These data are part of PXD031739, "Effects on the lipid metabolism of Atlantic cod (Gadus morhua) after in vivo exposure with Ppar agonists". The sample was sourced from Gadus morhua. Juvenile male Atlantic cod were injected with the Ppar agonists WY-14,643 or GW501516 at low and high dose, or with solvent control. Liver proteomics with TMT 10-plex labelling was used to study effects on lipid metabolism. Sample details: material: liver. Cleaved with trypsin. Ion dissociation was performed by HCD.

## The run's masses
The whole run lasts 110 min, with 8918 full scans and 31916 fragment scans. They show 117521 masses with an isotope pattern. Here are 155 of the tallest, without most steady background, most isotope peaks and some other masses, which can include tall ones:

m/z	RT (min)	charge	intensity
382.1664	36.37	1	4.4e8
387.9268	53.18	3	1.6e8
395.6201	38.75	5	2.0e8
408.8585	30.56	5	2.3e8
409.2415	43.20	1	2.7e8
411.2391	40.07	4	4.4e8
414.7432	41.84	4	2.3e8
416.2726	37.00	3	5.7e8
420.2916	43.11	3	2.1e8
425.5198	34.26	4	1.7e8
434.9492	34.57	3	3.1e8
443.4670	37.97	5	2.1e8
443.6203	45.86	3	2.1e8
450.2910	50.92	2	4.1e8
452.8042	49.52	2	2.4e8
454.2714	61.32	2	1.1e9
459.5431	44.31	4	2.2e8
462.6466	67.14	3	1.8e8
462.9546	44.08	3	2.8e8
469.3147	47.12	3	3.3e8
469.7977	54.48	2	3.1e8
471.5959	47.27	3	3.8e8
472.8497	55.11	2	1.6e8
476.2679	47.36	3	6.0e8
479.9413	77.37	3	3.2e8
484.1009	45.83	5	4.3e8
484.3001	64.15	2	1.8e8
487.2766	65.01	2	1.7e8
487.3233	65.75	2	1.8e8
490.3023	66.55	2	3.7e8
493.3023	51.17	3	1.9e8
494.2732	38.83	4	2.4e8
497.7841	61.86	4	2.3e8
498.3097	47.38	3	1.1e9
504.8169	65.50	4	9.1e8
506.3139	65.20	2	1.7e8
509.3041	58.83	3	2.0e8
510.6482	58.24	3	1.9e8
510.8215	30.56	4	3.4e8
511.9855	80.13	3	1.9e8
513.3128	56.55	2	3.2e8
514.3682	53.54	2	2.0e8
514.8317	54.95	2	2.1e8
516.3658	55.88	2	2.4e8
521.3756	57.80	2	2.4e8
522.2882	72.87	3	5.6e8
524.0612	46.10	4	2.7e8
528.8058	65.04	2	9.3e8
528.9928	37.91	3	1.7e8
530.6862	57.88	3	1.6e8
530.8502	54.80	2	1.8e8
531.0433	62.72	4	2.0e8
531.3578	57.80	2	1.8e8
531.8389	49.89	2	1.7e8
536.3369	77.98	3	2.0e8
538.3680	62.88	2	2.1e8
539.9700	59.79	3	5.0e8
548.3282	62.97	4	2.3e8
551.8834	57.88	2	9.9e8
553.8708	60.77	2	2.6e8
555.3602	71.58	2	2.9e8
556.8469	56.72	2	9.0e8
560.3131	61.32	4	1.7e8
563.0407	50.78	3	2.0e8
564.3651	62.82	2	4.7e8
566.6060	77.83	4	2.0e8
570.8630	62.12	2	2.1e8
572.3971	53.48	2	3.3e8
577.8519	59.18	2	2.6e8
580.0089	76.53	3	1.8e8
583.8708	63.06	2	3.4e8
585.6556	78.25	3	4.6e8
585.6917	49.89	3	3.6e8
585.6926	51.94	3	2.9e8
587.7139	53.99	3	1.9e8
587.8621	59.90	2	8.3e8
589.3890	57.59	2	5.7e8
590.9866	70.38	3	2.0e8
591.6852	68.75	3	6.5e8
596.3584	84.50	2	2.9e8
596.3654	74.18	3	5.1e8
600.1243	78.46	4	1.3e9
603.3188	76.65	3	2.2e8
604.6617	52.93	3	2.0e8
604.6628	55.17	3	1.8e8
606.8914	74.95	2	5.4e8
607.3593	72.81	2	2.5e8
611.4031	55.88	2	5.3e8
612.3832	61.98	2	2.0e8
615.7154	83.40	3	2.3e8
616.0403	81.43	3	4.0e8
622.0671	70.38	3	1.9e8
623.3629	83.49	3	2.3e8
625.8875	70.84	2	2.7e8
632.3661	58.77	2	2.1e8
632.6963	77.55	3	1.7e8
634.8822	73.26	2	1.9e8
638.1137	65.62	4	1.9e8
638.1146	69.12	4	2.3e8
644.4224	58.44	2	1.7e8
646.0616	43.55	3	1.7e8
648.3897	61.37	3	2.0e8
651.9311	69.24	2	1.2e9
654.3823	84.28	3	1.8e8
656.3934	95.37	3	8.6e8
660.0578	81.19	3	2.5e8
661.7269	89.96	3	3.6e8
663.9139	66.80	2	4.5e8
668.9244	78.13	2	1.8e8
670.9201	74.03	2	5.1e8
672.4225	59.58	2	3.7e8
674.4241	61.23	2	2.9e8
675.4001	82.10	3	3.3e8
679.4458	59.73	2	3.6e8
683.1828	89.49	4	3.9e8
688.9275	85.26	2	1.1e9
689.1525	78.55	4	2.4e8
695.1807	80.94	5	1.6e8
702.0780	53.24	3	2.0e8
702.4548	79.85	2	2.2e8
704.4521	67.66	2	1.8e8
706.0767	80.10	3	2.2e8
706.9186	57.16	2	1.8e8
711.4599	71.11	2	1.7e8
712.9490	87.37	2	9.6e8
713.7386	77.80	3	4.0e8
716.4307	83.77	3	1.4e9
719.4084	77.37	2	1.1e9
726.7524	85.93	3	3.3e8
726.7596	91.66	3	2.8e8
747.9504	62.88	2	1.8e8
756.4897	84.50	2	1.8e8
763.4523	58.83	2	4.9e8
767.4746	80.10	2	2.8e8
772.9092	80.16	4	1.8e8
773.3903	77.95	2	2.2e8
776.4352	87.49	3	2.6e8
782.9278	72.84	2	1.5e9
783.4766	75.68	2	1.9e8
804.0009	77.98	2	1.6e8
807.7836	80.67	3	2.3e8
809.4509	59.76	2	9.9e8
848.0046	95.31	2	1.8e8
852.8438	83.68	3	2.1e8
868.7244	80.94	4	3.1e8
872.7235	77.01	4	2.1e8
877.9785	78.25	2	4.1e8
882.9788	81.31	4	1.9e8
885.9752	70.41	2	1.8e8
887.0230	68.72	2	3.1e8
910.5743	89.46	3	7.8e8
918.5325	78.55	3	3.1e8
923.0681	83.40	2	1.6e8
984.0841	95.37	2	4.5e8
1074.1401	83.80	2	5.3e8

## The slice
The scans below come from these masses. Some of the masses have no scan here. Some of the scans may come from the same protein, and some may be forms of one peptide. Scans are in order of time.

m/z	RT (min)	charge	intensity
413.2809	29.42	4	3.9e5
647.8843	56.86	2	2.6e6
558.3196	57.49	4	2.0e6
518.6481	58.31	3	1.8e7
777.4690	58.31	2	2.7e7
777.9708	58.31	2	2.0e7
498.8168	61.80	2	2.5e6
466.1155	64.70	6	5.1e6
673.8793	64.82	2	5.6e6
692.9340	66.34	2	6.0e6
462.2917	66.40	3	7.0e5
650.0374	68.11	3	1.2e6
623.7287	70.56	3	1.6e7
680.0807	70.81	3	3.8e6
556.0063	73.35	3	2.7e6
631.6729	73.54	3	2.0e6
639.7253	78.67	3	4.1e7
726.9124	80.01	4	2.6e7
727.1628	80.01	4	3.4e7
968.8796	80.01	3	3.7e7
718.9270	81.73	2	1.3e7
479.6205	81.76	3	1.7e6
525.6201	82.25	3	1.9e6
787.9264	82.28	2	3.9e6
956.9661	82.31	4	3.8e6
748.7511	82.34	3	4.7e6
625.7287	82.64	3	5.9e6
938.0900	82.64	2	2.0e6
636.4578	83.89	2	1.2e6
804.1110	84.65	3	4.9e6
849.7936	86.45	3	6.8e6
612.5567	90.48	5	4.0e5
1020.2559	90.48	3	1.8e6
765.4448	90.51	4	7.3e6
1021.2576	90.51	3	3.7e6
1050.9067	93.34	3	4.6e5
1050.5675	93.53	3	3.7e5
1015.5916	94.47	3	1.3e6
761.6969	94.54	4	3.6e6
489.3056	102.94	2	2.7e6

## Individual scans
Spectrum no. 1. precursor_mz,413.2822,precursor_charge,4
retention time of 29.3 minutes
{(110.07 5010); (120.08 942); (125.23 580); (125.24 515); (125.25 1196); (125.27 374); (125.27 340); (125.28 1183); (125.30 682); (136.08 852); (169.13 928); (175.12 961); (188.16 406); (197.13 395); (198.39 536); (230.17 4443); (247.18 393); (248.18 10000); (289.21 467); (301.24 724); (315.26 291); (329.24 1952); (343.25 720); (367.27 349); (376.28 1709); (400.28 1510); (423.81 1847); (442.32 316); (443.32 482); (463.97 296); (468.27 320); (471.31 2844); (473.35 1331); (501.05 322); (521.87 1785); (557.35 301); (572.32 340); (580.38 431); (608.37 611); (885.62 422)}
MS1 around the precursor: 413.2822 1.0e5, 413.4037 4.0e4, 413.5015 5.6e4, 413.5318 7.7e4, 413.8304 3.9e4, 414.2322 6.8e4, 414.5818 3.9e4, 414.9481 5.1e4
Interpretation: (+229.16)-VAAHPVLK(+229.16)K(+229.16)
Certainty: confident
Protein: Sorting nexin (snx6, A0A8C5C3I0)
Fragment ions: 376.28: y1; 367.27: y2(2+); 423.81: y3(2+); 473.35: y4(2+); 521.87: y5(2+); 329.24: b1; 400.28: b2; 471.31: b3; 608.37: b4; 301.24: a1; 443.32: a3; 580.38: a4; 169.13: PV-CO internal; 197.13: PV internal; 110.07: imm. H; 230.17: intact tag

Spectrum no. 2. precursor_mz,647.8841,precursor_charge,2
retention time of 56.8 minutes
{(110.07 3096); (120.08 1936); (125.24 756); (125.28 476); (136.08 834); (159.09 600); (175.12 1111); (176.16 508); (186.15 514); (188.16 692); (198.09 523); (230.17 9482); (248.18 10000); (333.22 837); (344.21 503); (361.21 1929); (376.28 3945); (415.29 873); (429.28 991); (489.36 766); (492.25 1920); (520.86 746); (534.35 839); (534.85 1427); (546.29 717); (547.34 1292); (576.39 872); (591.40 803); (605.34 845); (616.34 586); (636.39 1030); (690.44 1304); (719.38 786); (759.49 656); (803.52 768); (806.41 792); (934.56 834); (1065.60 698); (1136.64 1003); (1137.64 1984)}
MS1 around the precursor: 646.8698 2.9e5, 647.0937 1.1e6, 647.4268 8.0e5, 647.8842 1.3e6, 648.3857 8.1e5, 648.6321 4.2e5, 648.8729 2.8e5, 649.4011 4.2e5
Interpretation: (+229.16)-MMINSLK(+229.16)
Certainty: confident
Protein: Heterogeneous nuclear ribonucleoprotein Ub (hnrnpub, A0A8C5B260)
Fragment ions: 376.28: y1; 489.36: y2; 576.39: y3; 690.44: y4; 803.52: y5; 934.56: y6; 361.21: b1; 492.25: b2; 605.34: b3; 719.38: b4; 806.41: b5; 333.22: a1; 230.17: intact tag

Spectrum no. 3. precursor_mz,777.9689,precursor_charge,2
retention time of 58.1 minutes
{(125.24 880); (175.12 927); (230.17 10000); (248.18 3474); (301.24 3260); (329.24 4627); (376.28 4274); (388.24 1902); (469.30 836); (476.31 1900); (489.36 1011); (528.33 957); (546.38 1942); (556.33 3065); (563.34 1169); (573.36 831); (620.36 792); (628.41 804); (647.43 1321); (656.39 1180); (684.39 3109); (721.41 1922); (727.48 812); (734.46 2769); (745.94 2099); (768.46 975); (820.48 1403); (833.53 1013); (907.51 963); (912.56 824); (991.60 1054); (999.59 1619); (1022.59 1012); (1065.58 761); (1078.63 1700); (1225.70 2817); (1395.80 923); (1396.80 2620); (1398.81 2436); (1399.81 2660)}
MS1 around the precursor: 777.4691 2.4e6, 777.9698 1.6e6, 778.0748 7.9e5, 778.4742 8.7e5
Interpretation: (+229.16)-VFSGTVSTGLK(+229.16) isolated at M+1
Certainty: confident
Protein: Tr-type G domain-containing protein (eef2, A0A8C5CQP6)
Fragment ions: 376.28: y1; 489.36: y2; 546.38: y3; 647.43: y4; 734.46: y5; 833.53: y6; 991.60: y8; 1078.63: y9; 1225.70: y10; 329.24: b1; 476.31: b2; 563.34: b3; 620.36: b4; 721.41: b5; 820.48: b6; 907.51: b7; 1065.58: b9; 301.24: a1; 768.46: precursor-H2O(2+); 230.17: intact tag

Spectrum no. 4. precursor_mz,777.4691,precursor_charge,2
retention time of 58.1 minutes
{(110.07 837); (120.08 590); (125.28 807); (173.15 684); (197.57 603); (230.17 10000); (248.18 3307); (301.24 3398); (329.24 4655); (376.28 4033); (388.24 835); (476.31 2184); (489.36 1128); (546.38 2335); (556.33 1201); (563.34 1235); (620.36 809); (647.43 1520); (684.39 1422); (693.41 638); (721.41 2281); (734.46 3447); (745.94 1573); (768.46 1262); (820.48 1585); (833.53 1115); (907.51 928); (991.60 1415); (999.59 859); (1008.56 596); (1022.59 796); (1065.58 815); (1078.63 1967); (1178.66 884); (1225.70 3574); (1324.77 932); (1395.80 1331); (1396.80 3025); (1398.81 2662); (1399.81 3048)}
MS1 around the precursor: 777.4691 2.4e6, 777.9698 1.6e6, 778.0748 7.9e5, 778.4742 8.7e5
Interpretation: (+229.16)-VFSGTVSTGLK(+229.16)
Certainty: confident
Protein: Tr-type G domain-containing protein (eef2, A0A8C5CQP6)
Fragment ions: 376.28: y1; 489.36: y2; 546.38: y3; 647.43: y4; 734.46: y5; 833.53: y6; 991.60: y8; 1078.63: y9; 1225.70: y10; 329.24: b1; 476.31: b2; 563.34: b3; 620.36: b4; 721.41: b5; 820.48: b6; 907.51: b7; 1008.56: b8; 1065.58: b9; 1178.66: b10; 301.24: a1; 693.41: a5; 768.46: precursor-H2O(2+); 120.08: imm. F; 230.17: intact tag

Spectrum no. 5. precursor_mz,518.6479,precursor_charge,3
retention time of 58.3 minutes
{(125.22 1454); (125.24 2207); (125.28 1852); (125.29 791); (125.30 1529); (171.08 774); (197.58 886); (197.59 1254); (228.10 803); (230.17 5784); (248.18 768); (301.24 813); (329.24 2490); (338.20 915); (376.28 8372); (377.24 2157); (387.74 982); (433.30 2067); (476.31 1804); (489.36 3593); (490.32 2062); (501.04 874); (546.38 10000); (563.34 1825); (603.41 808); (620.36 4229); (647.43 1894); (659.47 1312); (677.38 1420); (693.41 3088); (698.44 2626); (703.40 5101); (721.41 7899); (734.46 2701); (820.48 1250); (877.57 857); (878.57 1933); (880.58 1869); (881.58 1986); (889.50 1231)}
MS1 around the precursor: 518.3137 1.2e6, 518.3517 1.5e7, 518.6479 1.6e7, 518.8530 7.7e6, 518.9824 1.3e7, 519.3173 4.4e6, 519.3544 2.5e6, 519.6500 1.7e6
The same neutral mass as scan 4, at another charge and at about the same time. Shared peaks include that scan's b4, b5, b6, y1, y2, y3, y4 and y5.
Interpretation: (+229.16)-VFSGTVSTGLK(+229.16)
Certainty: confident
Protein: Tr-type G domain-containing protein (eef2, A0A8C5CQP6)
Fragment ions: 376.28: y1; 489.36: y2; 546.38: y3; 647.43: y4; 734.46: y5; 329.24: b1; 476.31: b2; 563.34: b3; 620.36: b4; 721.41: b5; 820.48: b6; 703.40: b5-H2O; 889.50: b7-H2O; 301.24: a1; 693.41: a5; 230.17: intact tag

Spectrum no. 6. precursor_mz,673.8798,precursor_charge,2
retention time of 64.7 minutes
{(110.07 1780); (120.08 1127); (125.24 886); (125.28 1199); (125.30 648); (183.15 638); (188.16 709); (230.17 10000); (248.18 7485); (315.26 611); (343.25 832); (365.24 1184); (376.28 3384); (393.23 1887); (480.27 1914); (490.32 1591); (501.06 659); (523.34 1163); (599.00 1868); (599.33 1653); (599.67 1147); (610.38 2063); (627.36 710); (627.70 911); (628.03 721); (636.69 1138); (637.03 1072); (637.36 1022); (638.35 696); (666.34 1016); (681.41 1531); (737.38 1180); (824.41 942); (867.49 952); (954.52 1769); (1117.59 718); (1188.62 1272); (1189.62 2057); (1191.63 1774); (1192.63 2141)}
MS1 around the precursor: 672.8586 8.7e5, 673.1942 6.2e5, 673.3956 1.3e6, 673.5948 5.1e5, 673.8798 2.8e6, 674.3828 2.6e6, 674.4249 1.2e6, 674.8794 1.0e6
Interpretation: (+229.16)-YSWASFK(+229.16)
Certainty: confident
Protein: Heterogeneous nuclear ribonucleoprotein Ub (hnrnpub, A0A8C5B260)
Fragment ions: 376.28: y1; 523.34: y2; 610.38: y3; 681.41: y4; 867.49: y5; 954.52: y6; 393.23: b1; 480.27: b2; 666.34: b3; 737.38: b4; 824.41: b5; 365.24: a1; 638.35: a3; 120.08: imm. F; 230.17: intact tag

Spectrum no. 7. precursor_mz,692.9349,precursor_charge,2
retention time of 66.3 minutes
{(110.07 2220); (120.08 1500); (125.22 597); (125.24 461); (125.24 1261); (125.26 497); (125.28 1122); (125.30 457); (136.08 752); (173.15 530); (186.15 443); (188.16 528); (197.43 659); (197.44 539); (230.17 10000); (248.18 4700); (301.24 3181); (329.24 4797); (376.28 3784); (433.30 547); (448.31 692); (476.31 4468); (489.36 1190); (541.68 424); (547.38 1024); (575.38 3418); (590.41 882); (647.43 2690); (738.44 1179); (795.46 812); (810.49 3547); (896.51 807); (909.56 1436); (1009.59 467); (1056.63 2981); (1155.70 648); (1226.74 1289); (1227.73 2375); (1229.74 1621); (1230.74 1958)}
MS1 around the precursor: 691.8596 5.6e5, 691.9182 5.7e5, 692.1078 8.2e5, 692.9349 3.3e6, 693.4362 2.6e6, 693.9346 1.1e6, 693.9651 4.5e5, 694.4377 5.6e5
Interpretation: (+229.16)-VFVYGTLK(+229.16)
Certainty: confident
Protein: Gamma-glutamylaminecyclotransferase (A0A8C5FAB2)
Fragment ions: 376.28: y1; 489.36: y2; 590.41: y3; 647.43: y4; 810.49: y5; 909.56: y6; 1056.63: y7; 329.24: b1; 476.31: b2; 575.38: b3; 738.44: b4; 795.46: b5; 896.51: b6; 1009.59: b7; 301.24: a1; 448.31: a2; 547.38: a3; 120.08: imm. F; 136.08: imm. Y; 230.17: intact tag

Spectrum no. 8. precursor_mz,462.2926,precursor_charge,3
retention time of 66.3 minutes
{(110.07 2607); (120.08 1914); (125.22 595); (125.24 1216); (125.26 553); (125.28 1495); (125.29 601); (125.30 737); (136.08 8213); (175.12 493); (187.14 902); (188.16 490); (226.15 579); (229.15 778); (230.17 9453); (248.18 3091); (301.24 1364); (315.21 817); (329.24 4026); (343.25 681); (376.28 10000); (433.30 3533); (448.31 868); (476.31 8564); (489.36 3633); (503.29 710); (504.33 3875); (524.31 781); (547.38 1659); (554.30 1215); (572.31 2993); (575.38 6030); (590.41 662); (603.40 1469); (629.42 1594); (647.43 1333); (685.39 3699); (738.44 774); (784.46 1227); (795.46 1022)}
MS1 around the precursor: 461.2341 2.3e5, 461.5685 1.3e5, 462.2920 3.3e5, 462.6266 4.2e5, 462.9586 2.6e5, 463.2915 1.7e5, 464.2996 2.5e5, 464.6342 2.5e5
Same neutral mass as scan 7, at another charge and at about the same time. Recurring here: that scan's b2, b3, b4, b5, y1, y2, y3 and y4.
Interpretation: (+229.16)-VFVYGTLK(+229.16)
Certainty: confident
Protein: Gamma-glutamylaminecyclotransferase (A0A8C5FAB2)
Fragment ions: 376.28: y1; 489.36: y2; 590.41: y3; 647.43: y4; 329.24: b1; 476.31: b2; 575.38: b3; 738.44: b4; 795.46: b5; 629.42: y4-H2O; 315.21: y4-H2O(2+); 301.24: a1; 448.31: a2; 547.38: a3; 120.08: imm. F; 136.08: imm. Y; 230.17: intact tag

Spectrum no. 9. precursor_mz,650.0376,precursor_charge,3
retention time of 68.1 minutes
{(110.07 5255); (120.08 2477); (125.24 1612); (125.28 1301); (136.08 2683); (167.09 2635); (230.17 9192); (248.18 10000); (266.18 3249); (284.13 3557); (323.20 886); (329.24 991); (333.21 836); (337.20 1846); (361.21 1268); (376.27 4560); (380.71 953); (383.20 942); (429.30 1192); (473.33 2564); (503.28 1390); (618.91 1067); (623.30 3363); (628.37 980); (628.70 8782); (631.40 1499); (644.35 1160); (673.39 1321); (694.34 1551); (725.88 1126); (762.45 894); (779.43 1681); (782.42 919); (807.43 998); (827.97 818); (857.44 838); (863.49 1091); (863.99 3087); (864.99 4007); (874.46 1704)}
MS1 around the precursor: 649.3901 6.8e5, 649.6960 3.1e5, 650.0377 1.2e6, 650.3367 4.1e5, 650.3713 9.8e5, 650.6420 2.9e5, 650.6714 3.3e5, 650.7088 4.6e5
Interpretation: (+229.16)-MFDAIM(+15.99)NFK(+229.16)K(+229.16)
Certainty: confident
Protein: Tr-type G domain-containing protein (eef2, A0A8C5CQP6)
Fragment ions: 376.27: y1; 361.21: b1; 623.30: b3; 694.34: b4; 807.43: b5; 333.21: a1; 779.43: a5; 628.70: precursor-CH4SO(3+); 120.08: imm. F; 230.17: intact tag

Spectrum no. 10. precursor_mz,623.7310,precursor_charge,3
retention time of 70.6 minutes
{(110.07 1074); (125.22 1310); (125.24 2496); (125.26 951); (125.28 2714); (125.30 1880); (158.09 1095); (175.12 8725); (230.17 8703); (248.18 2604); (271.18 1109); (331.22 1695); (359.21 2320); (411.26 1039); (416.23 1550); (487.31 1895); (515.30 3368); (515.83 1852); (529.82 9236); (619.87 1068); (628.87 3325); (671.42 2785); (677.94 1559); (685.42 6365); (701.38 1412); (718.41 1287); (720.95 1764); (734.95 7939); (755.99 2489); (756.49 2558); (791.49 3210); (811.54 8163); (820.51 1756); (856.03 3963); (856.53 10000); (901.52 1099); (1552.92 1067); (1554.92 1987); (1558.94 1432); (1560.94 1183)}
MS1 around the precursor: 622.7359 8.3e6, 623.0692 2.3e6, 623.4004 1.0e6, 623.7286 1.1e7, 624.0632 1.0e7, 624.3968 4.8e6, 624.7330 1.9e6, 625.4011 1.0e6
Interpretation: (+229.16)-EGVWK(+229.16)PTLVILR
Certainty: confident
Protein: Uncharacterized protein (arpc1a, A0A8C5BI84)
Fragment ions: 175.12: y1; 811.54: y7; 677.94: y9(2+); 755.99: y11(2+); 359.21: b1; 416.23: b2; 515.30: b3; 701.38: b4; 529.82: b5(2+); 628.87: b7(2+); 685.42: b8(2+); 734.95: b9(2+); 791.49: b10(2+); 158.09: y1-NH3; 271.18: y2-NH3; 619.87: b7-H2O(2+); 331.22: a1; 487.31: a3; 411.26: PTLV internal; 230.17: intact tag; 756.49: y11(2+) 13C

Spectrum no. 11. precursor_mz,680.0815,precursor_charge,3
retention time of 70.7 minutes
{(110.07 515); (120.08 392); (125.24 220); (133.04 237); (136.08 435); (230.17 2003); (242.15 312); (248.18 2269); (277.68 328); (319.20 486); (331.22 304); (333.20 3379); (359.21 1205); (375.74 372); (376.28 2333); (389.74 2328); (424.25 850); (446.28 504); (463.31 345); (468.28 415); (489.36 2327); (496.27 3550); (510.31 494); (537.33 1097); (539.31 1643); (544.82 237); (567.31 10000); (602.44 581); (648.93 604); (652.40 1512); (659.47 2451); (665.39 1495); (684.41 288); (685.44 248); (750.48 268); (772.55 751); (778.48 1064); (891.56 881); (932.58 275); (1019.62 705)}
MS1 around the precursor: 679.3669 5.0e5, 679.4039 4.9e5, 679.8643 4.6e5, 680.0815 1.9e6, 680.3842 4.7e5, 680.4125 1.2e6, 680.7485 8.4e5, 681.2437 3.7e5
Interpretation: (+229.16)-GHLQLLQSC(+57.02)LGILK(+229.16)
Certainty: confident
Protein: Sorting nexin (snx6, A0A8C5C3I0)
Fragment ions: 376.28: y1; 489.36: y2; 602.44: y3; 659.47: y4; 772.55: y5; 932.58: y6; 424.25: b2; 537.33: b3; 665.39: b4; 333.20: b4(2+); 778.48: b5; 389.74: b5(2+); 891.56: b6; 446.28: b6(2+); 1019.62: b7; 510.31: b7(2+); 544.82: b8-H2O(2+); 750.48: a5; 242.15: LQ internal; 110.07: imm. H; 133.04: imm. C(cam); 230.17: intact tag

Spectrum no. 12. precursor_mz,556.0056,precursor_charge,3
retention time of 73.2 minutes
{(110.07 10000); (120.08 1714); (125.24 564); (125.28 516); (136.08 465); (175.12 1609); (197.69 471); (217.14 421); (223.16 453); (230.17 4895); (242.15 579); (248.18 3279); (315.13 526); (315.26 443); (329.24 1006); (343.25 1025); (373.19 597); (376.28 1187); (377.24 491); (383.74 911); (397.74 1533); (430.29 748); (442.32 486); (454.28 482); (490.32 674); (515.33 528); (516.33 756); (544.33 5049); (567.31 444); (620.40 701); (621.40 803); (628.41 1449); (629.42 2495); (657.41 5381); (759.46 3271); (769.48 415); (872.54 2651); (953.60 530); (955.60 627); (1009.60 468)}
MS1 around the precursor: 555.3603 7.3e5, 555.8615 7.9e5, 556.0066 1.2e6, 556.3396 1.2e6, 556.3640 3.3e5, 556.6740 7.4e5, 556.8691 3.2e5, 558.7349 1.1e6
Interpretation: (+229.16)-VTNLHLMLQLVR
Certainty: confident
Protein: General vesicular transport factor p115 (uso1, A0A8C5BA87)
Fragment ions: 175.12: y1; 515.33: y4; 628.41: y5; 759.46: y6; 872.54: y7; 1009.60: y8; 329.24: b1; 430.29: b2; 544.33: b3; 657.41: b4; 397.74: b5(2+); 454.28: b6(2+); 516.33: a3; 629.42: a4; 242.15: LQ internal; 373.19: MLQ internal; 110.07: imm. H; 230.17: intact tag

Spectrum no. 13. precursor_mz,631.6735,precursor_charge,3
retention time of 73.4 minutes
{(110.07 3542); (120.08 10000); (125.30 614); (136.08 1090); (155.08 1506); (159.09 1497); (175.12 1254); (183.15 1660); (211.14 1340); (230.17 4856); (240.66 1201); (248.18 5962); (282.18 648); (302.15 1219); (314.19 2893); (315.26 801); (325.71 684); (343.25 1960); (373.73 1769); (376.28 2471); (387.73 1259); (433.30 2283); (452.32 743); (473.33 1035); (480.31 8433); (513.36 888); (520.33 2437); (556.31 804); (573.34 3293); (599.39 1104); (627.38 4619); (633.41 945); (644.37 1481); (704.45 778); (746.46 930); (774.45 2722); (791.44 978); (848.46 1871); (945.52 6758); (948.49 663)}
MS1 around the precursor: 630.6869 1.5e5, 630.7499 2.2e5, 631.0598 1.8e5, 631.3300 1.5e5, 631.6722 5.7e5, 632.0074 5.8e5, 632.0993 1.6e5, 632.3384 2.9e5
Interpretation: unassigned

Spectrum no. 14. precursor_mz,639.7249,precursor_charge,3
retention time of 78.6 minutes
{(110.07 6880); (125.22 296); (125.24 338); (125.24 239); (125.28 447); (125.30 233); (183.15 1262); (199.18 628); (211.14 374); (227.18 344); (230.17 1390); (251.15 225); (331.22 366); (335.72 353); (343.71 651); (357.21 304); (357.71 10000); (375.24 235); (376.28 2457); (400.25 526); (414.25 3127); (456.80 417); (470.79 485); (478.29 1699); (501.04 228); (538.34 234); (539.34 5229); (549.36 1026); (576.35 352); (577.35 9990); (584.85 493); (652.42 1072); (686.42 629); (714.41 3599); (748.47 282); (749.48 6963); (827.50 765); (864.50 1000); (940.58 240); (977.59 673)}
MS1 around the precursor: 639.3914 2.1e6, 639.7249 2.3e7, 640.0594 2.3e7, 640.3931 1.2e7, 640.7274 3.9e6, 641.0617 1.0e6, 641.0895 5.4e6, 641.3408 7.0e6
Interpretation: (+229.16)-TFVHLILDPIYK(+229.16)
Certainty: confident
Protein: Tr-type G domain-containing protein (eef2, A0A8C5CQP6)
Fragment ions: 376.28: y1; 539.34: y2; 652.42: y3; 749.48: y4; 375.24: y4(2+); 864.50: y5; 977.59: y6; 331.22: b1; 478.29: b2; 577.35: b3; 714.41: b4; 357.71: b4(2+); 827.50: b5; 414.25: b5(2+); 940.58: b6; 470.79: b6(2+); 584.85: b8(2+); 549.36: a3; 686.42: a4; 183.15: PI-CO internal; 199.18: LI-CO internal; 211.14: PI internal; 227.18: LI internal; 251.15: HL internal; 110.07: imm. H; 230.17: intact tag

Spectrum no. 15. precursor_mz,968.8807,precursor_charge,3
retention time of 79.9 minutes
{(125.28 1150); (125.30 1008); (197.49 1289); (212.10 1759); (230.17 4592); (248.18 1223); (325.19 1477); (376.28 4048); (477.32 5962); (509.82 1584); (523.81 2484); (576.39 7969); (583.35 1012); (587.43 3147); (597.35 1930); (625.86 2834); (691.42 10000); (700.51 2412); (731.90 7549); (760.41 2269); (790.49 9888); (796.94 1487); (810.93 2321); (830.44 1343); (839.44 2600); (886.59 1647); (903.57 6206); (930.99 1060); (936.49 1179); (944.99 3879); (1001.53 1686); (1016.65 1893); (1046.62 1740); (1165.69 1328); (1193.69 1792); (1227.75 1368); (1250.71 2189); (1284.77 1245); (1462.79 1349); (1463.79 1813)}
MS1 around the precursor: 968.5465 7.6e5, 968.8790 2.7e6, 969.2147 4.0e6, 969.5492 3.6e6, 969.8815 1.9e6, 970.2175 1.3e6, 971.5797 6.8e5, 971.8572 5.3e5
Interpretation: (+229.16)-K(+229.16)IWC(+57.02)FGPDGTGPNLLVDVTK(+229.16)
Certainty: confident
Protein: Tr-type G domain-containing protein (eef2, A0A8C5CQP6)
Fragment ions: 376.28: y1; 477.32: y2; 576.39: y3; 691.42: y4; 790.49: y5; 903.57: y6; 1016.65: y7; 1227.75: y9; 1284.77: y10; 587.43: b1; 700.51: b2; 886.59: b3; 1046.62: b4; 523.81: b4(2+); 1193.69: b5; 597.35: b5(2+); 1250.71: b6; 625.86: b6(2+); 1462.79: b8; 731.90: b8(2+); 760.41: b9(2+); 810.93: b10(2+); 839.44: b11(2+); 944.99: b13(2+); 1001.53: b14(2+); 830.44: b11-H2O(2+); 936.49: b13-NH3(2+); 1165.69: a5; 212.10: PN internal; 325.19: PNL internal; 230.17: intact tag; 1463.79: b8 13C

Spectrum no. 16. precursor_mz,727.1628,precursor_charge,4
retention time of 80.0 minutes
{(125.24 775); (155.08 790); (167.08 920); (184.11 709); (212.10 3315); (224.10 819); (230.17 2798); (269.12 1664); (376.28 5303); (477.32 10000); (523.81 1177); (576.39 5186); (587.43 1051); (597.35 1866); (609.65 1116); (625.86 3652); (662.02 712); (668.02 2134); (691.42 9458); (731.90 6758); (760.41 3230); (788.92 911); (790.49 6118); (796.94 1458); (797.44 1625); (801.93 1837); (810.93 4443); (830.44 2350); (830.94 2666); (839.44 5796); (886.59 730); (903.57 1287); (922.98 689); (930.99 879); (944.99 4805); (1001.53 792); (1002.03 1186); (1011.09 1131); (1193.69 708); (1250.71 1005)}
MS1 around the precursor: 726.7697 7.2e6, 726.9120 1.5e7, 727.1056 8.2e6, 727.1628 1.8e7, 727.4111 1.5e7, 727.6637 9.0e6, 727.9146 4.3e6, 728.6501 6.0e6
Interpretation: (+229.16)-K(+229.16)IWC(+57.02)FGPDGTGPNLLVDVTK(+229.16) isolated at M+1
Certainty: confident
Protein: Tr-type G domain-containing protein (eef2, A0A8C5CQP6)
Fragment ions: 376.28: y1; 477.32: y2; 576.39: y3; 691.42: y4; 790.49: y5; 903.57: y6; 587.43: b1; 886.59: b3; 523.81: b4(2+); 1193.69: b5; 597.35: b5(2+); 1250.71: b6; 625.86: b6(2+); 731.90: b8(2+); 760.41: b9(2+); 810.93: b10(2+); 839.44: b11(2+); 944.99: b13(2+); 1001.53: b14(2+); 801.93: b10-H2O(2+); 830.44: b11-H2O(2+); 155.08: GP internal; 184.11: PN-CO internal; 212.10: PN internal; 269.12: GPN internal; 230.17: intact tag; 830.94: b11-H2O(2+) 13C; 1002.03: b14(2+) 13C

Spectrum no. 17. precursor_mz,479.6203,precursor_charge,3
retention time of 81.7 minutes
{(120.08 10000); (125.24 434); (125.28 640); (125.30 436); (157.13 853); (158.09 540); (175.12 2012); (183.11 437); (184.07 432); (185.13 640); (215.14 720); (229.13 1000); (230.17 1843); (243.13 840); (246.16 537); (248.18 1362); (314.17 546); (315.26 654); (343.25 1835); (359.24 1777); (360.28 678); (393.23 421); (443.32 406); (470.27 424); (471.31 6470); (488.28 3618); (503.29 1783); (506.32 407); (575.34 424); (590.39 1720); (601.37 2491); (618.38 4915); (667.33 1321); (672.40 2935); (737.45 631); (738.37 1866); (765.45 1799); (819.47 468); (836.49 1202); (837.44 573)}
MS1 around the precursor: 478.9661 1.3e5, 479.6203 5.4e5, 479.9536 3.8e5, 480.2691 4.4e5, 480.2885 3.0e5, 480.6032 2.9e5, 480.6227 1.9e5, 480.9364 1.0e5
Interpretation: (+229.16)-IQFFAIEIAR
Certainty: confident
Protein: Polysaccharide biosynthesis domain containing 1 (pbdc1, A0A8C5BWI0)
Fragment ions: 175.12: y1; 246.16: y2; 359.24: y3; 488.28: y4; 601.37: y5; 672.40: y6; 819.47: y7; 343.25: b1; 471.31: b2; 618.38: b3; 765.45: b4; 836.49: b5; 158.09: y1-NH3; 229.13: y2-NH3; 470.27: y4-H2O; 315.26: a1; 443.32: a2; 590.39: a3; 737.45: a4; 157.13: AI-CO internal; 185.13: AI internal; 215.14: IE-CO internal; 243.13: IE internal; 314.17: AIE internal; 120.08: imm. F; 230.17: intact tag

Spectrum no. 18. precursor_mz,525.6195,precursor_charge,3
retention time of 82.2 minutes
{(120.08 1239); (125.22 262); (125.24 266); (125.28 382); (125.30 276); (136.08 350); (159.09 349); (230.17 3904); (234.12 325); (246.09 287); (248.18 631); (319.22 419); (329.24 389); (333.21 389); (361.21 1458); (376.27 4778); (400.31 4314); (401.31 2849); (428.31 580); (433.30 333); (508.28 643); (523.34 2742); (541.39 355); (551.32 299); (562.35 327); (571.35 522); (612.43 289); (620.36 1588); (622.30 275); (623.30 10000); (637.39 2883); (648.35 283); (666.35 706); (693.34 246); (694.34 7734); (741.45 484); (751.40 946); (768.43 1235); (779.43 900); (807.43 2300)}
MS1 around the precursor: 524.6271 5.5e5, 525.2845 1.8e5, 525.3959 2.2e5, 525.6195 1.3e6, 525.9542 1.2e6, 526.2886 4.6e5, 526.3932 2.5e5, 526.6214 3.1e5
Compared with scan 9, the neutral mass is about 373.25 Da lighter. The peaks in common include scan 9's b1, b3, b4, b5 and y1.
Interpretation: (+229.16)-MFDAIMNFK(+229.16)
Certainty: confident
Protein: Tr-type G domain-containing protein (eef2, A0A8C5CQP6)
Fragment ions: 376.27: y1; 523.34: y2; 637.39: y3; 768.43: y4; 361.21: b1; 508.28: b2; 623.30: b3; 694.34: b4; 807.43: b5; 620.36: y3-NH3; 751.40: y4-NH3; 333.21: a1; 666.35: a4; 779.43: a5; 246.09: MN internal; 120.08: imm. F; 230.17: intact tag

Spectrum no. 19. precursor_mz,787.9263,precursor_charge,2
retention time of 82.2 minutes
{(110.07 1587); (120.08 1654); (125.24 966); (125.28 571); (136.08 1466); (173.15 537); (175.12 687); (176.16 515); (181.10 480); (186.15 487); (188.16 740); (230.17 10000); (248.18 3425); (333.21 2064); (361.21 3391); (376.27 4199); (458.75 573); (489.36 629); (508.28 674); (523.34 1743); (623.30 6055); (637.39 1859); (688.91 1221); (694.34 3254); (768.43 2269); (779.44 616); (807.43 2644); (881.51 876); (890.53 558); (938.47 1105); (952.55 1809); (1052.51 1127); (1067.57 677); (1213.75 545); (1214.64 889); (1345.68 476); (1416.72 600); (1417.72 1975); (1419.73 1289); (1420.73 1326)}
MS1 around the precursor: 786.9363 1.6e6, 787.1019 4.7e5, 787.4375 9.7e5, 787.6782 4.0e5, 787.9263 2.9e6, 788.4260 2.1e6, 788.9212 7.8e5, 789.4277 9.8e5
The same neutral mass as scan 18, at another charge and at about the same time. Recurring here: scan 18's b2, b3, b4, b5, y1, y2, y3 and y4.
Interpretation: (+229.16)-MFDAIMNFK(+229.16)
Certainty: confident
Protein: Tr-type G domain-containing protein (eef2, A0A8C5CQP6)
Fragment ions: 376.27: y1; 523.34: y2; 637.39: y3; 768.43: y4; 881.51: y5; 952.55: y6; 1067.57: y7; 1214.64: y8; 361.21: b1; 508.28: b2; 623.30: b3; 694.34: b4; 807.43: b5; 938.47: b6; 1052.51: b7; 333.21: a1; 779.44: a5; 120.08: imm. F; 230.17: intact tag

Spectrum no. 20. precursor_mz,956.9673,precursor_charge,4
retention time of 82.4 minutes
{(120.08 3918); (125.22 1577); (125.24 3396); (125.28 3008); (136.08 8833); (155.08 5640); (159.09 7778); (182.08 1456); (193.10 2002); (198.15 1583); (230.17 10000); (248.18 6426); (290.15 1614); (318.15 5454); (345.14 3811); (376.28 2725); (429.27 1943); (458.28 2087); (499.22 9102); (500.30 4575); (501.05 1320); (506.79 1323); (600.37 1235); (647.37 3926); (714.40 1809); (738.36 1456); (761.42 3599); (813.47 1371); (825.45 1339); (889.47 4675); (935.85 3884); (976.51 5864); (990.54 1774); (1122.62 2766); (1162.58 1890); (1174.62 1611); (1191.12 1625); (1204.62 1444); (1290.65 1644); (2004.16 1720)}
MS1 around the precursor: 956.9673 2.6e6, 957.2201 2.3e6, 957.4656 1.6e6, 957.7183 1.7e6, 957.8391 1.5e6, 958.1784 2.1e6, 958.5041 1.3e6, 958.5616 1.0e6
Interpretation: (+229.16)-AQAFNQSWQQGFWNQK(+229.16)PWSQQYQPGYY isolated at M+1
Certainty: fairly confident
Protein: Heterogeneous nuclear ribonucleoprotein Ub (hnrnpub, A0A8C5B260)
Fragment ions: 182.08: y1; 345.14: y2; 499.22: y4; 429.27: b2; 500.30: b3; 647.37: b4; 761.42: b5; 889.47: b6; 976.51: b7; 1162.58: b8; 1290.65: b9; 1204.62: b16(2+); 155.08: PG internal; 318.15: PGY internal; 600.37: NQK(+229.16) internal; 120.08: imm. F; 136.08: imm. Y; 159.09: imm. W; 230.17: intact tag

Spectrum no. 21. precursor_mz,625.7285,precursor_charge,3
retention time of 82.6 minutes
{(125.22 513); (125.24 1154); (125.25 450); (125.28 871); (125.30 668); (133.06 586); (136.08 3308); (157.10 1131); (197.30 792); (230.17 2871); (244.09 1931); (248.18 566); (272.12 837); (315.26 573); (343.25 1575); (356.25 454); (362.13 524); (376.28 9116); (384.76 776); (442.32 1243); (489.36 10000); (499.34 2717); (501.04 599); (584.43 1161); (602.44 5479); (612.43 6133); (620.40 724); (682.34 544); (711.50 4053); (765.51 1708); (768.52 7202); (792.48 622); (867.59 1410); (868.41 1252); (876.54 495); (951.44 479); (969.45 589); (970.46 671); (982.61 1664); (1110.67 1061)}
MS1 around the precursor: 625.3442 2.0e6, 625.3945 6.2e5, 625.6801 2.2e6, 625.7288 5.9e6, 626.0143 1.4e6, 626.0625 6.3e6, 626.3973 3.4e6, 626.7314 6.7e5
Interpretation: (+229.16)-IVGLVGVDQYLIK(+229.16)
Certainty: confident
Protein: Tr-type G domain-containing protein (eef2, A0A8C5CQP6)
Fragment ions: 376.28: y1; 489.36: y2; 602.44: y3; 765.51: y4; 343.25: b1; 442.32: b2; 499.34: b3; 612.43: b4; 711.50: b5; 768.52: b6; 867.59: b7; 982.61: b8; 1110.67: b9; 584.43: y3-H2O; 876.54: y5-NH3; 315.26: a1; 157.10: VG internal; 244.09: DQ internal; 272.12: GVD internal; 136.08: imm. Y; 230.17: intact tag

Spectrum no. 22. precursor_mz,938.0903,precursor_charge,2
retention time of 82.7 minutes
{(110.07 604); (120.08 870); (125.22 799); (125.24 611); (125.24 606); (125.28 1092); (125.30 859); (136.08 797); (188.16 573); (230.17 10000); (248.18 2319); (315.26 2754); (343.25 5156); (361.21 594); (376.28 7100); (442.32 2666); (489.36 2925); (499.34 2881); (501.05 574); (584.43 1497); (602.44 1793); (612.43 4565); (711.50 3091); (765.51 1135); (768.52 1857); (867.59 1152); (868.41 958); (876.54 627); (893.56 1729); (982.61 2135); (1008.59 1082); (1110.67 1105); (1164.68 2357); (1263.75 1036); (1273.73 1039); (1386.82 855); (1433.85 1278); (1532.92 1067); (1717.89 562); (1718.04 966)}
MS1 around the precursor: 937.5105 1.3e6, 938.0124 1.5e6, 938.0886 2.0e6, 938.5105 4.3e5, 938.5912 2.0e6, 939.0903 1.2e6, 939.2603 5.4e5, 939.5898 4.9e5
The same neutral mass as scan 21, at another charge and at about the same time. The peaks in common include scan 21's b6, b7, b8, b9, y1, y2, y3 and y4.
Interpretation: (+229.16)-IVGLVGVDQYLIK(+229.16)
Certainty: confident
Protein: Tr-type G domain-containing protein (eef2, A0A8C5CQP6)
Fragment ions: 376.28: y1; 489.36: y2; 602.44: y3; 765.51: y4; 893.56: y5; 1008.59: y6; 1164.68: y8; 1263.75: y9; 1433.85: y11; 1532.92: y12; 343.25: b1; 442.32: b2; 499.34: b3; 612.43: b4; 711.50: b5; 768.52: b6; 867.59: b7; 982.61: b8; 1110.67: b9; 1273.73: b10; 1386.82: b11; 584.43: y3-H2O; 876.54: y5-NH3; 315.26: a1; 136.08: imm. Y; 230.17: intact tag

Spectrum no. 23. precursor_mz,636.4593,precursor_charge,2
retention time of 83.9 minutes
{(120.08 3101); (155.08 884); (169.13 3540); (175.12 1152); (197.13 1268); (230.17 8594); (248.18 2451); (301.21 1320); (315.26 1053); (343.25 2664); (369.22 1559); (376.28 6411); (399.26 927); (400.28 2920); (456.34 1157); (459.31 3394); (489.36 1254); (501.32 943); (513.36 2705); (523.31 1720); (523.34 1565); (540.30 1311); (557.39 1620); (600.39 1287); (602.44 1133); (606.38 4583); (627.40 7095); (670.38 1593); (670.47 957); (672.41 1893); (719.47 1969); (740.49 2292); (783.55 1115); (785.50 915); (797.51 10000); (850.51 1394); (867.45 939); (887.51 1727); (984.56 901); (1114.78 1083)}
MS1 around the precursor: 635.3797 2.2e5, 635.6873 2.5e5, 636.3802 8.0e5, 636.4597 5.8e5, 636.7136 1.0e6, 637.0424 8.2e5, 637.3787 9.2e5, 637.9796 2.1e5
Interpretation: (+229.16)-LLTILLK(+229.16)
Certainty: tentative
Alternatives: (+229.16)-ILTLILK(+229.16) (tentative); (+229.16)-LLTIILK(+229.16) (doubtful); (+229.16)-LITLLLK(+229.16) (doubtful)
These differ only by I and L, which have the same mass.
Protein: General vesicular transport factor p115 (uso1, A0A8C5BA87)
Fragment ions, assuming the first: 376.28: y1; 489.36: y2; 602.44: y3; 343.25: b1; 456.34: b2; 557.39: b3; 670.47: b4; 783.55: b5; 400.28: y5-NH3(2+); 315.26: a1; 230.17: intact tag
Likely co-fragmented peptide: (+229.16)-AVINLGPVMLFM(+15.99)K(+229.16)/3 at m/z 636.38, with 513.36: b3; 523.31: y2; 627.40: b4; 670.38: y3; 740.49: b5; 797.51: b6

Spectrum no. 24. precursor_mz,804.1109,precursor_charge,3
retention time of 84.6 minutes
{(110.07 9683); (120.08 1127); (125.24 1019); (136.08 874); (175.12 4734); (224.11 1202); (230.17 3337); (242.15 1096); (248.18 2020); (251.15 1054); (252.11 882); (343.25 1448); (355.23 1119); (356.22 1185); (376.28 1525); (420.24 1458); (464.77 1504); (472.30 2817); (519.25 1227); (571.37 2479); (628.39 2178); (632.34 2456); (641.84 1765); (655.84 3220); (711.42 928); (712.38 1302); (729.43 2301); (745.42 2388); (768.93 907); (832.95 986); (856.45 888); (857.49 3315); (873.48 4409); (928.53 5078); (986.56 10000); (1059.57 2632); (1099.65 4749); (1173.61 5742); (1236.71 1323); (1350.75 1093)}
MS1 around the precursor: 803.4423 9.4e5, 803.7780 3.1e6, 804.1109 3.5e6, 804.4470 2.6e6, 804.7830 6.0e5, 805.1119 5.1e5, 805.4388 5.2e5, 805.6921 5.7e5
Interpretation: (+229.16)-LEVGTQAMNHLLQILQTDR isolated at M+1
Certainty: confident
Protein: General vesicular transport factor p115 (uso1, A0A8C5BA87)
Fragment ions: 175.12: y1; 519.25: y4; 632.34: y5; 745.42: y6; 873.48: y7; 986.56: y8; 1099.65: y9; 1236.71: y10; 1350.75: y11; 343.25: b1; 472.30: b2; 571.37: b3; 628.39: b4; 729.43: b5; 857.49: b6; 928.53: b7; 1059.57: b8; 1173.61: b9; 655.84: b10(2+); 712.38: b11(2+); 768.93: b12(2+); 832.95: b13(2+); 856.45: y7-NH3; 711.42: b5-H2O; 224.11: NH-CO internal; 242.15: LQ internal; 251.15: HL internal; 252.11: NH internal; 355.23: LLQ internal; 110.07: imm. H; 230.17: intact tag

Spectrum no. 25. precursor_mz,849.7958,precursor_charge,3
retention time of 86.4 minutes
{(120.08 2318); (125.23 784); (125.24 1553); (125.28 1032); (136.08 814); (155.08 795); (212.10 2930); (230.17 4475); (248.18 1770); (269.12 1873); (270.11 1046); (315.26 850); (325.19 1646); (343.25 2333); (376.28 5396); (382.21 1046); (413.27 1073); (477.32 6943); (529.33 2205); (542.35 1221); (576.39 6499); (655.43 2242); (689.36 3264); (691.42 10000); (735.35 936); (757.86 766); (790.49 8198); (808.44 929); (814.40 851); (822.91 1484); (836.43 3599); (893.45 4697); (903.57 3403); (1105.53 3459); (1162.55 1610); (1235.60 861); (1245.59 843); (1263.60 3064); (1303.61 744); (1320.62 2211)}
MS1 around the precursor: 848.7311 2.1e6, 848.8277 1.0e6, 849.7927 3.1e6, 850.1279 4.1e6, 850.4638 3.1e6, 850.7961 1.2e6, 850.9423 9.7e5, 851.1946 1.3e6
Against scan 15, this peptide measures about 357.25 Da lighter. Recurring here: that scan's y1, y2, y3, y4, y5 and y6. Shifted by that mass: scan 15's b2 to 343.25 (b1 here), b3 to 529.33 (b2 here), b4 to 689.36 (b3 here), b5 to 836.43 (b4 here), b6 to 893.45 (b5 here).
Interpretation: (+229.16)-IWC(+57.02)FGPDGTGPNLLVDVTK(+229.16)
Certainty: confident
Protein: Tr-type G domain-containing protein (eef2, A0A8C5CQP6)
Fragment ions: 376.28: y1; 477.32: y2; 576.39: y3; 691.42: y4; 790.49: y5; 903.57: y6; 343.25: b1; 529.33: b2; 689.36: b3; 836.43: b4; 893.45: b5; 1105.53: b7; 1162.55: b8; 1263.60: b9; 1320.62: b10; 1245.59: b9-H2O; 315.26: a1; 808.44: a4; 1235.60: a9; 155.08: GP internal; 212.10: PN internal; 269.12: GPN internal; 270.11: GPD internal; 325.19: PNL internal; 382.21: GPNL internal; 120.08: imm. F; 230.17: intact tag

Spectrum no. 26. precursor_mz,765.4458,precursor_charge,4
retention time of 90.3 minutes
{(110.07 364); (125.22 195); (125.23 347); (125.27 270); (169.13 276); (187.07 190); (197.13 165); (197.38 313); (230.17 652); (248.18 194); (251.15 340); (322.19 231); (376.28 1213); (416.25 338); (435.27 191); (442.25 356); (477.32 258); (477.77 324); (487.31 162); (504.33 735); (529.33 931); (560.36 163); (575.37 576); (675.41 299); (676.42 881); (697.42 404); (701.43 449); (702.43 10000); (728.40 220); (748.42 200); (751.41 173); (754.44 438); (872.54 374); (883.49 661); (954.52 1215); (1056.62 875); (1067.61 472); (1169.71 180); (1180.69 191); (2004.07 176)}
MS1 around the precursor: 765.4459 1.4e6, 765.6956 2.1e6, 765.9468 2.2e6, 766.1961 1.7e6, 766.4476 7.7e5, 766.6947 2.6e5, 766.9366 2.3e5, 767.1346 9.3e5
Interpretation: (+229.16)-WLPAGEALLQM(+15.99)IAIHLPSPVTAQK(+229.16)
Certainty: confident
Protein: Tr-type G domain-containing protein (eef2, A0A8C5CQP6)
Fragment ions: 376.28: y1; 504.33: y2; 575.37: y3; 676.42: y4; 872.54: y6; 1056.62: y8; 1169.71: y9; 416.25: b1; 529.33: b2; 697.42: b4; 754.44: b5; 883.49: b6; 954.52: b7; 1067.61: b8; 1180.69: b9; 487.31: y2-NH3; 169.13: PV-CO internal; 187.07: GE internal; 197.13: PV internal; 251.15: IH internal; 322.19: AIH internal; 435.27: IAIH internal; 110.07: imm. H; 230.17: intact tag

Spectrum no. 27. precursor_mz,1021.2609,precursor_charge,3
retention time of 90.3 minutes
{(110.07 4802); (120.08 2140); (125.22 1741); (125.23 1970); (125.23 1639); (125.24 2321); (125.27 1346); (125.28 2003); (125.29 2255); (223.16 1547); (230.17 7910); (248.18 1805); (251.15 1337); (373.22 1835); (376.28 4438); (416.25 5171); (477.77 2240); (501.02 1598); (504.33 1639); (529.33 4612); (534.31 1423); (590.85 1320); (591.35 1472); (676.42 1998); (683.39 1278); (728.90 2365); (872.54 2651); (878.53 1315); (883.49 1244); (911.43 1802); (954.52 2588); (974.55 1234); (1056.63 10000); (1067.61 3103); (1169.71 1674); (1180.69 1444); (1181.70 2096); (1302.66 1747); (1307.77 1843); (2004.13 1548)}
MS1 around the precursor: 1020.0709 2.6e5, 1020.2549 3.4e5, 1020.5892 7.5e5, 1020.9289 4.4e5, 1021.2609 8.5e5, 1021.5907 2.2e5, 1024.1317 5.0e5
Interpretation: (+229.16)-WLPAGEALLQM(+15.99)IAIHLPSPVTAQK(+229.16) isolated at M+3
Certainty: confident
Protein: Tr-type G domain-containing protein (eef2, A0A8C5CQP6)
Fragment ions: 376.28: y1; 504.33: y2; 676.42: y4; 872.54: y6; 1056.63: y8; 1169.71: y9; 416.25: b1; 529.33: b2; 883.49: b6; 954.52: b7; 1067.61: b8; 1180.69: b9; 223.16: IH-CO internal; 251.15: IH internal; 110.07: imm. H; 230.17: intact tag; 1181.70: b9 13C

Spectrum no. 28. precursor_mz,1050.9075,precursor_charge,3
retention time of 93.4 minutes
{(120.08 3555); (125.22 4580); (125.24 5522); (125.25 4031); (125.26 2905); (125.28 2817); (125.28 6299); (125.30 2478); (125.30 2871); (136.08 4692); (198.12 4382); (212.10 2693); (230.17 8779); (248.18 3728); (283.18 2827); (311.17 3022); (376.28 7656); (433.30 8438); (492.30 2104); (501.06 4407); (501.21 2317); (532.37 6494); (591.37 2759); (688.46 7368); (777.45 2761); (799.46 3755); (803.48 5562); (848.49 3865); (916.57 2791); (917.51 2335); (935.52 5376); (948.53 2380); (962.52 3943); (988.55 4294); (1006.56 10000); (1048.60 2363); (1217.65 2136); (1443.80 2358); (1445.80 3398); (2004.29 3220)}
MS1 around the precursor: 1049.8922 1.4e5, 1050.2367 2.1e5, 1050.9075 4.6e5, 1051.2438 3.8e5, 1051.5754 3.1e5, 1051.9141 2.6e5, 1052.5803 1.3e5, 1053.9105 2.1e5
Interpretation: (+229.16)-LMEPVYLVEIQC(+57.02)PEAVVGGIYGVLNR isolated at M+3
Certainty: tentative
Protein: Tr-type G domain-containing protein (eef2, A0A8C5CQP6), if the peptide is right
Fragment ions: 948.53: y9; 1443.80: y14; 799.46: b5; 962.52: b6; 136.08: imm. Y; 230.17: intact tag

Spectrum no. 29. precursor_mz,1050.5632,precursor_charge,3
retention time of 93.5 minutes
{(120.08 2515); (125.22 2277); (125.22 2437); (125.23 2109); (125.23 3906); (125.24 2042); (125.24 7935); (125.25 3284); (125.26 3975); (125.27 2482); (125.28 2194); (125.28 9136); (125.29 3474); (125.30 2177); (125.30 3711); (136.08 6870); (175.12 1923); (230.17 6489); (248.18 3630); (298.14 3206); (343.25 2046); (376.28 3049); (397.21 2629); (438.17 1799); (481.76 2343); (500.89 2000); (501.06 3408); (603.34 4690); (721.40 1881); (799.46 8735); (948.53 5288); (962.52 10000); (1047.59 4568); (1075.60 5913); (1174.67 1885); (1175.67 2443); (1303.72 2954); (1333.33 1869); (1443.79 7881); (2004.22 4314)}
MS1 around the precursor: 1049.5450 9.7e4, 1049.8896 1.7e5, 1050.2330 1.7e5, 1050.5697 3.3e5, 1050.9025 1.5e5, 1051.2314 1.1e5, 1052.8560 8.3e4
Interpretation: (+229.16)-LMEPVYLVEIQC(+57.02)PEAVVGGIYGVLNR isolated at M+2
Certainty: leaning
Alternatives: (+229.16)-LMEPVYLVEIQ(+0.98)C(+57.02)PEAVVGGIYGVLNR isolated at M+1 (doubtful)
The extra dalton could be deamidation or an isotope peak.
Protein: Tr-type G domain-containing protein (eef2, A0A8C5CQP6)
Fragment ions, assuming the first: 175.12: y1; 721.40: y6; 948.53: y9; 1047.59: y10; 1443.79: y14; 343.25: b1; 603.34: b3; 799.46: b5; 962.52: b6; 1075.60: b7; 1174.67: b8; 1303.72: b9; 298.14: PEA internal; 397.21: PEAV internal; 136.08: imm. Y; 230.17: intact tag; 1175.67: b8 13C

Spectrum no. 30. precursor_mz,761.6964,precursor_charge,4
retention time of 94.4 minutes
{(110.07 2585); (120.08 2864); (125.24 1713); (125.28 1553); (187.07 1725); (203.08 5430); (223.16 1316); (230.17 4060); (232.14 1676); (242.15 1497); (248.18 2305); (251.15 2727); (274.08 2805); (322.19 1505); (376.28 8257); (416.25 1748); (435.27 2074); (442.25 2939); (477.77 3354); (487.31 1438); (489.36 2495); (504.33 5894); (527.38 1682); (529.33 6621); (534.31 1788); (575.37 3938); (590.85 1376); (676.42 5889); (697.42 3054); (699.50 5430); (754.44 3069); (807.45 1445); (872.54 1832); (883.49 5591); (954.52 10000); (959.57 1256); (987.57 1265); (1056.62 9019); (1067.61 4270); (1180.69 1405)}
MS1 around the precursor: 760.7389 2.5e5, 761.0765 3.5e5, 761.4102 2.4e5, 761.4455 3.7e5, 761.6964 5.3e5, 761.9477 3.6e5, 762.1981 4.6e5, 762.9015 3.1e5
Interpretation: (+229.16)-WLPAGEALLQMIAIHLPSPVTAQK(+229.16) isolated at M+1
Certainty: confident
Protein: Tr-type G domain-containing protein (eef2, A0A8C5CQP6)
Fragment ions: 376.28: y1; 504.33: y2; 575.37: y3; 676.42: y4; 872.54: y6; 959.57: y7; 1056.62: y8; 416.25: b1; 529.33: b2; 697.42: b4; 754.44: b5; 883.49: b6; 954.52: b7; 1067.61: b8; 1180.69: b9; 487.31: y2-NH3; 187.07: GE internal; 223.16: IH-CO internal; 242.15: LQ internal; 251.15: IH internal; 322.19: AIH internal; 435.27: IAIH internal; 110.07: imm. H; 230.17: intact tag

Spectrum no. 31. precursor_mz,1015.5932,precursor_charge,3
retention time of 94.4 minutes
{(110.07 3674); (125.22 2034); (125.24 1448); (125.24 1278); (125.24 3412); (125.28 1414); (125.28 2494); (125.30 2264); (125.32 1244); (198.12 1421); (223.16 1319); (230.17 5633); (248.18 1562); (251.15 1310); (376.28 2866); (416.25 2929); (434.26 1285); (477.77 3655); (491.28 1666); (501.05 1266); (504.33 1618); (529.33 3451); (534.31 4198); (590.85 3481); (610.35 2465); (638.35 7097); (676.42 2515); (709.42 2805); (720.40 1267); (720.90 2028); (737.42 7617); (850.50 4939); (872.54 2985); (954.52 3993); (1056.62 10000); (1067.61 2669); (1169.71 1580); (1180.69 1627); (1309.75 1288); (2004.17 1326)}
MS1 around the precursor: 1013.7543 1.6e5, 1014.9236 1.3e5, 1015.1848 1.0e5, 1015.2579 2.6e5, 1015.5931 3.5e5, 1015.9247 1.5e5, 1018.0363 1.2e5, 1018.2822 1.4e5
Interpretation: (+229.16)-WLPAGEALLQMIAIHLPSPVTAQK(+229.16) isolated at M+2
Certainty: fairly confident
Protein: Tr-type G domain-containing protein (eef2, A0A8C5CQP6)
Fragment ions: 376.28: y1; 504.33: y2; 676.42: y4; 872.54: y6; 1056.62: y8; 1169.71: y9; 416.25: b1; 529.33: b2; 954.52: b7; 1067.61: b8; 1180.69: b9; 110.07: imm. H; 230.17: intact tag

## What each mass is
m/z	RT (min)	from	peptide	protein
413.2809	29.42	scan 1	(+229.16)-VAAHPVLK(+229.16)K(+229.16)	snx6
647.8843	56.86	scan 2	(+229.16)-MMINSLK(+229.16)	hnrnpub
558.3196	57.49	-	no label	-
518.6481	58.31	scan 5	(+229.16)-VFSGTVSTGLK(+229.16)	eef2
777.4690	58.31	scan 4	(+229.16)-VFSGTVSTGLK(+229.16)	eef2
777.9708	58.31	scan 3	(+229.16)-VFSGTVSTGLK(+229.16) isolated at M+1	eef2
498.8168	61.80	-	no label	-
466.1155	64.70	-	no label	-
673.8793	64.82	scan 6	(+229.16)-YSWASFK(+229.16)	hnrnpub
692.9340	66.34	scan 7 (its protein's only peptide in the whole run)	(+229.16)-VFVYGTLK(+229.16)	Gamma-glutamylaminecyclotransferase (A0A8C5FAB2) (rests on one peptide)
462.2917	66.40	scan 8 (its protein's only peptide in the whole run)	(+229.16)-VFVYGTLK(+229.16)	Gamma-glutamylaminecyclotransferase (A0A8C5FAB2) (rests on one peptide)
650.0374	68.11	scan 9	(+229.16)-MFDAIM(+15.99)NFK(+229.16)K(+229.16)	eef2
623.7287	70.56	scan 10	(+229.16)-EGVWK(+229.16)PTLVILR	arpc1a
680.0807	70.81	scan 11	(+229.16)-GHLQLLQSC(+57.02)LGILK(+229.16)	snx6
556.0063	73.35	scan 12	(+229.16)-VTNLHLMLQLVR	uso1
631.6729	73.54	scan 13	no label	-
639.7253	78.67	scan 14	(+229.16)-TFVHLILDPIYK(+229.16)	eef2
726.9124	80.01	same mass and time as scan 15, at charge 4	(+229.16)-K(+229.16)IWC(+57.02)FGPDGTGPNLLVDVTK(+229.16)	eef2
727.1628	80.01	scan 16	(+229.16)-K(+229.16)IWC(+57.02)FGPDGTGPNLLVDVTK(+229.16) isolated at M+1	eef2
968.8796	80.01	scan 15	(+229.16)-K(+229.16)IWC(+57.02)FGPDGTGPNLLVDVTK(+229.16)	eef2
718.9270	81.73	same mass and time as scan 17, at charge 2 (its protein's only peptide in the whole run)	(+229.16)-IQFFAIEIAR	pbdc1 (rests on one peptide)
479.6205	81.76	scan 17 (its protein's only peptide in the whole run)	(+229.16)-IQFFAIEIAR	pbdc1 (rests on one peptide)
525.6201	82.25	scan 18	(+229.16)-MFDAIMNFK(+229.16)	eef2
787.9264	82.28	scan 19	(+229.16)-MFDAIMNFK(+229.16)	eef2
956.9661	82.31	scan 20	(+229.16)-AQAFNQSWQQGFWNQK(+229.16)PWSQQYQPGYY isolated at M+1	hnrnpub
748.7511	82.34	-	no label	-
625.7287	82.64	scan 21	(+229.16)-IVGLVGVDQYLIK(+229.16)	eef2
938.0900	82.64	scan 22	(+229.16)-IVGLVGVDQYLIK(+229.16)	eef2
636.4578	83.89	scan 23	(+229.16)-LLTILLK(+229.16) (I or L uncertain)	uso1
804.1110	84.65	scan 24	(+229.16)-LEVGTQAMNHLLQILQTDR isolated at M+1	uso1
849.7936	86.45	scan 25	(+229.16)-IWC(+57.02)FGPDGTGPNLLVDVTK(+229.16)	eef2
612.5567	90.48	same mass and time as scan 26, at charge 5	(+229.16)-WLPAGEALLQM(+15.99)IAIHLPSPVTAQK(+229.16)	eef2
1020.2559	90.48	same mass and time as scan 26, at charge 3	(+229.16)-WLPAGEALLQM(+15.99)IAIHLPSPVTAQK(+229.16)	eef2
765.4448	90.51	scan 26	(+229.16)-WLPAGEALLQM(+15.99)IAIHLPSPVTAQK(+229.16)	eef2
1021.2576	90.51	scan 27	(+229.16)-WLPAGEALLQM(+15.99)IAIHLPSPVTAQK(+229.16) isolated at M+3	eef2
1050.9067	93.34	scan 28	(+229.16)-LMEPVYLVEIQC(+57.02)PEAVVGGIYGVLNR isolated at M+3 (uncertain)	eef2, if the peptide is right
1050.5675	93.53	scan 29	(+229.16)-LMEPVYLVEIQC(+57.02)PEAVVGGIYGVLNR isolated at M+2 (uncertain)	eef2
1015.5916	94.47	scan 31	(+229.16)-WLPAGEALLQMIAIHLPSPVTAQK(+229.16) isolated at M+2	eef2
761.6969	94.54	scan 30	(+229.16)-WLPAGEALLQMIAIHLPSPVTAQK(+229.16) isolated at M+1	eef2
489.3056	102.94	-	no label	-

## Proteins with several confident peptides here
- Scans 1 and 11: 2 peptides of Sorting nexin (snx6, A0A8C5C3I0). These scans cover residues 171-179 and 410-423 of its 426 residues.
- Scans 2, 6 and 20: 3 peptides of Heterogeneous nuclear ribonucleoprotein Ub (hnrnpub, A0A8C5B260). These scans cover residues 199-205, 472-478 and 821-847 of its 847 residues.
- Scans 3, 4, 5, 9, 14, 15, 16, 18, 19, 21, 22, 25, 26, 27, 29, 30 and 31: 9 peptides of Tr-type G domain-containing protein (eef2, A0A8C5CQP6). These scans cover residues 288-309, 343-366, 416-426, 469-481, 648-667 and 740-765 of its 858 residues. Scan 28 may belong here too.
- Scans 12, 23 and 24: 3 peptides of General vesicular transport factor p115 (uso1, A0A8C5BA87). These scans cover residues 55-73, 163-169 and 295-306 of its 988 residues.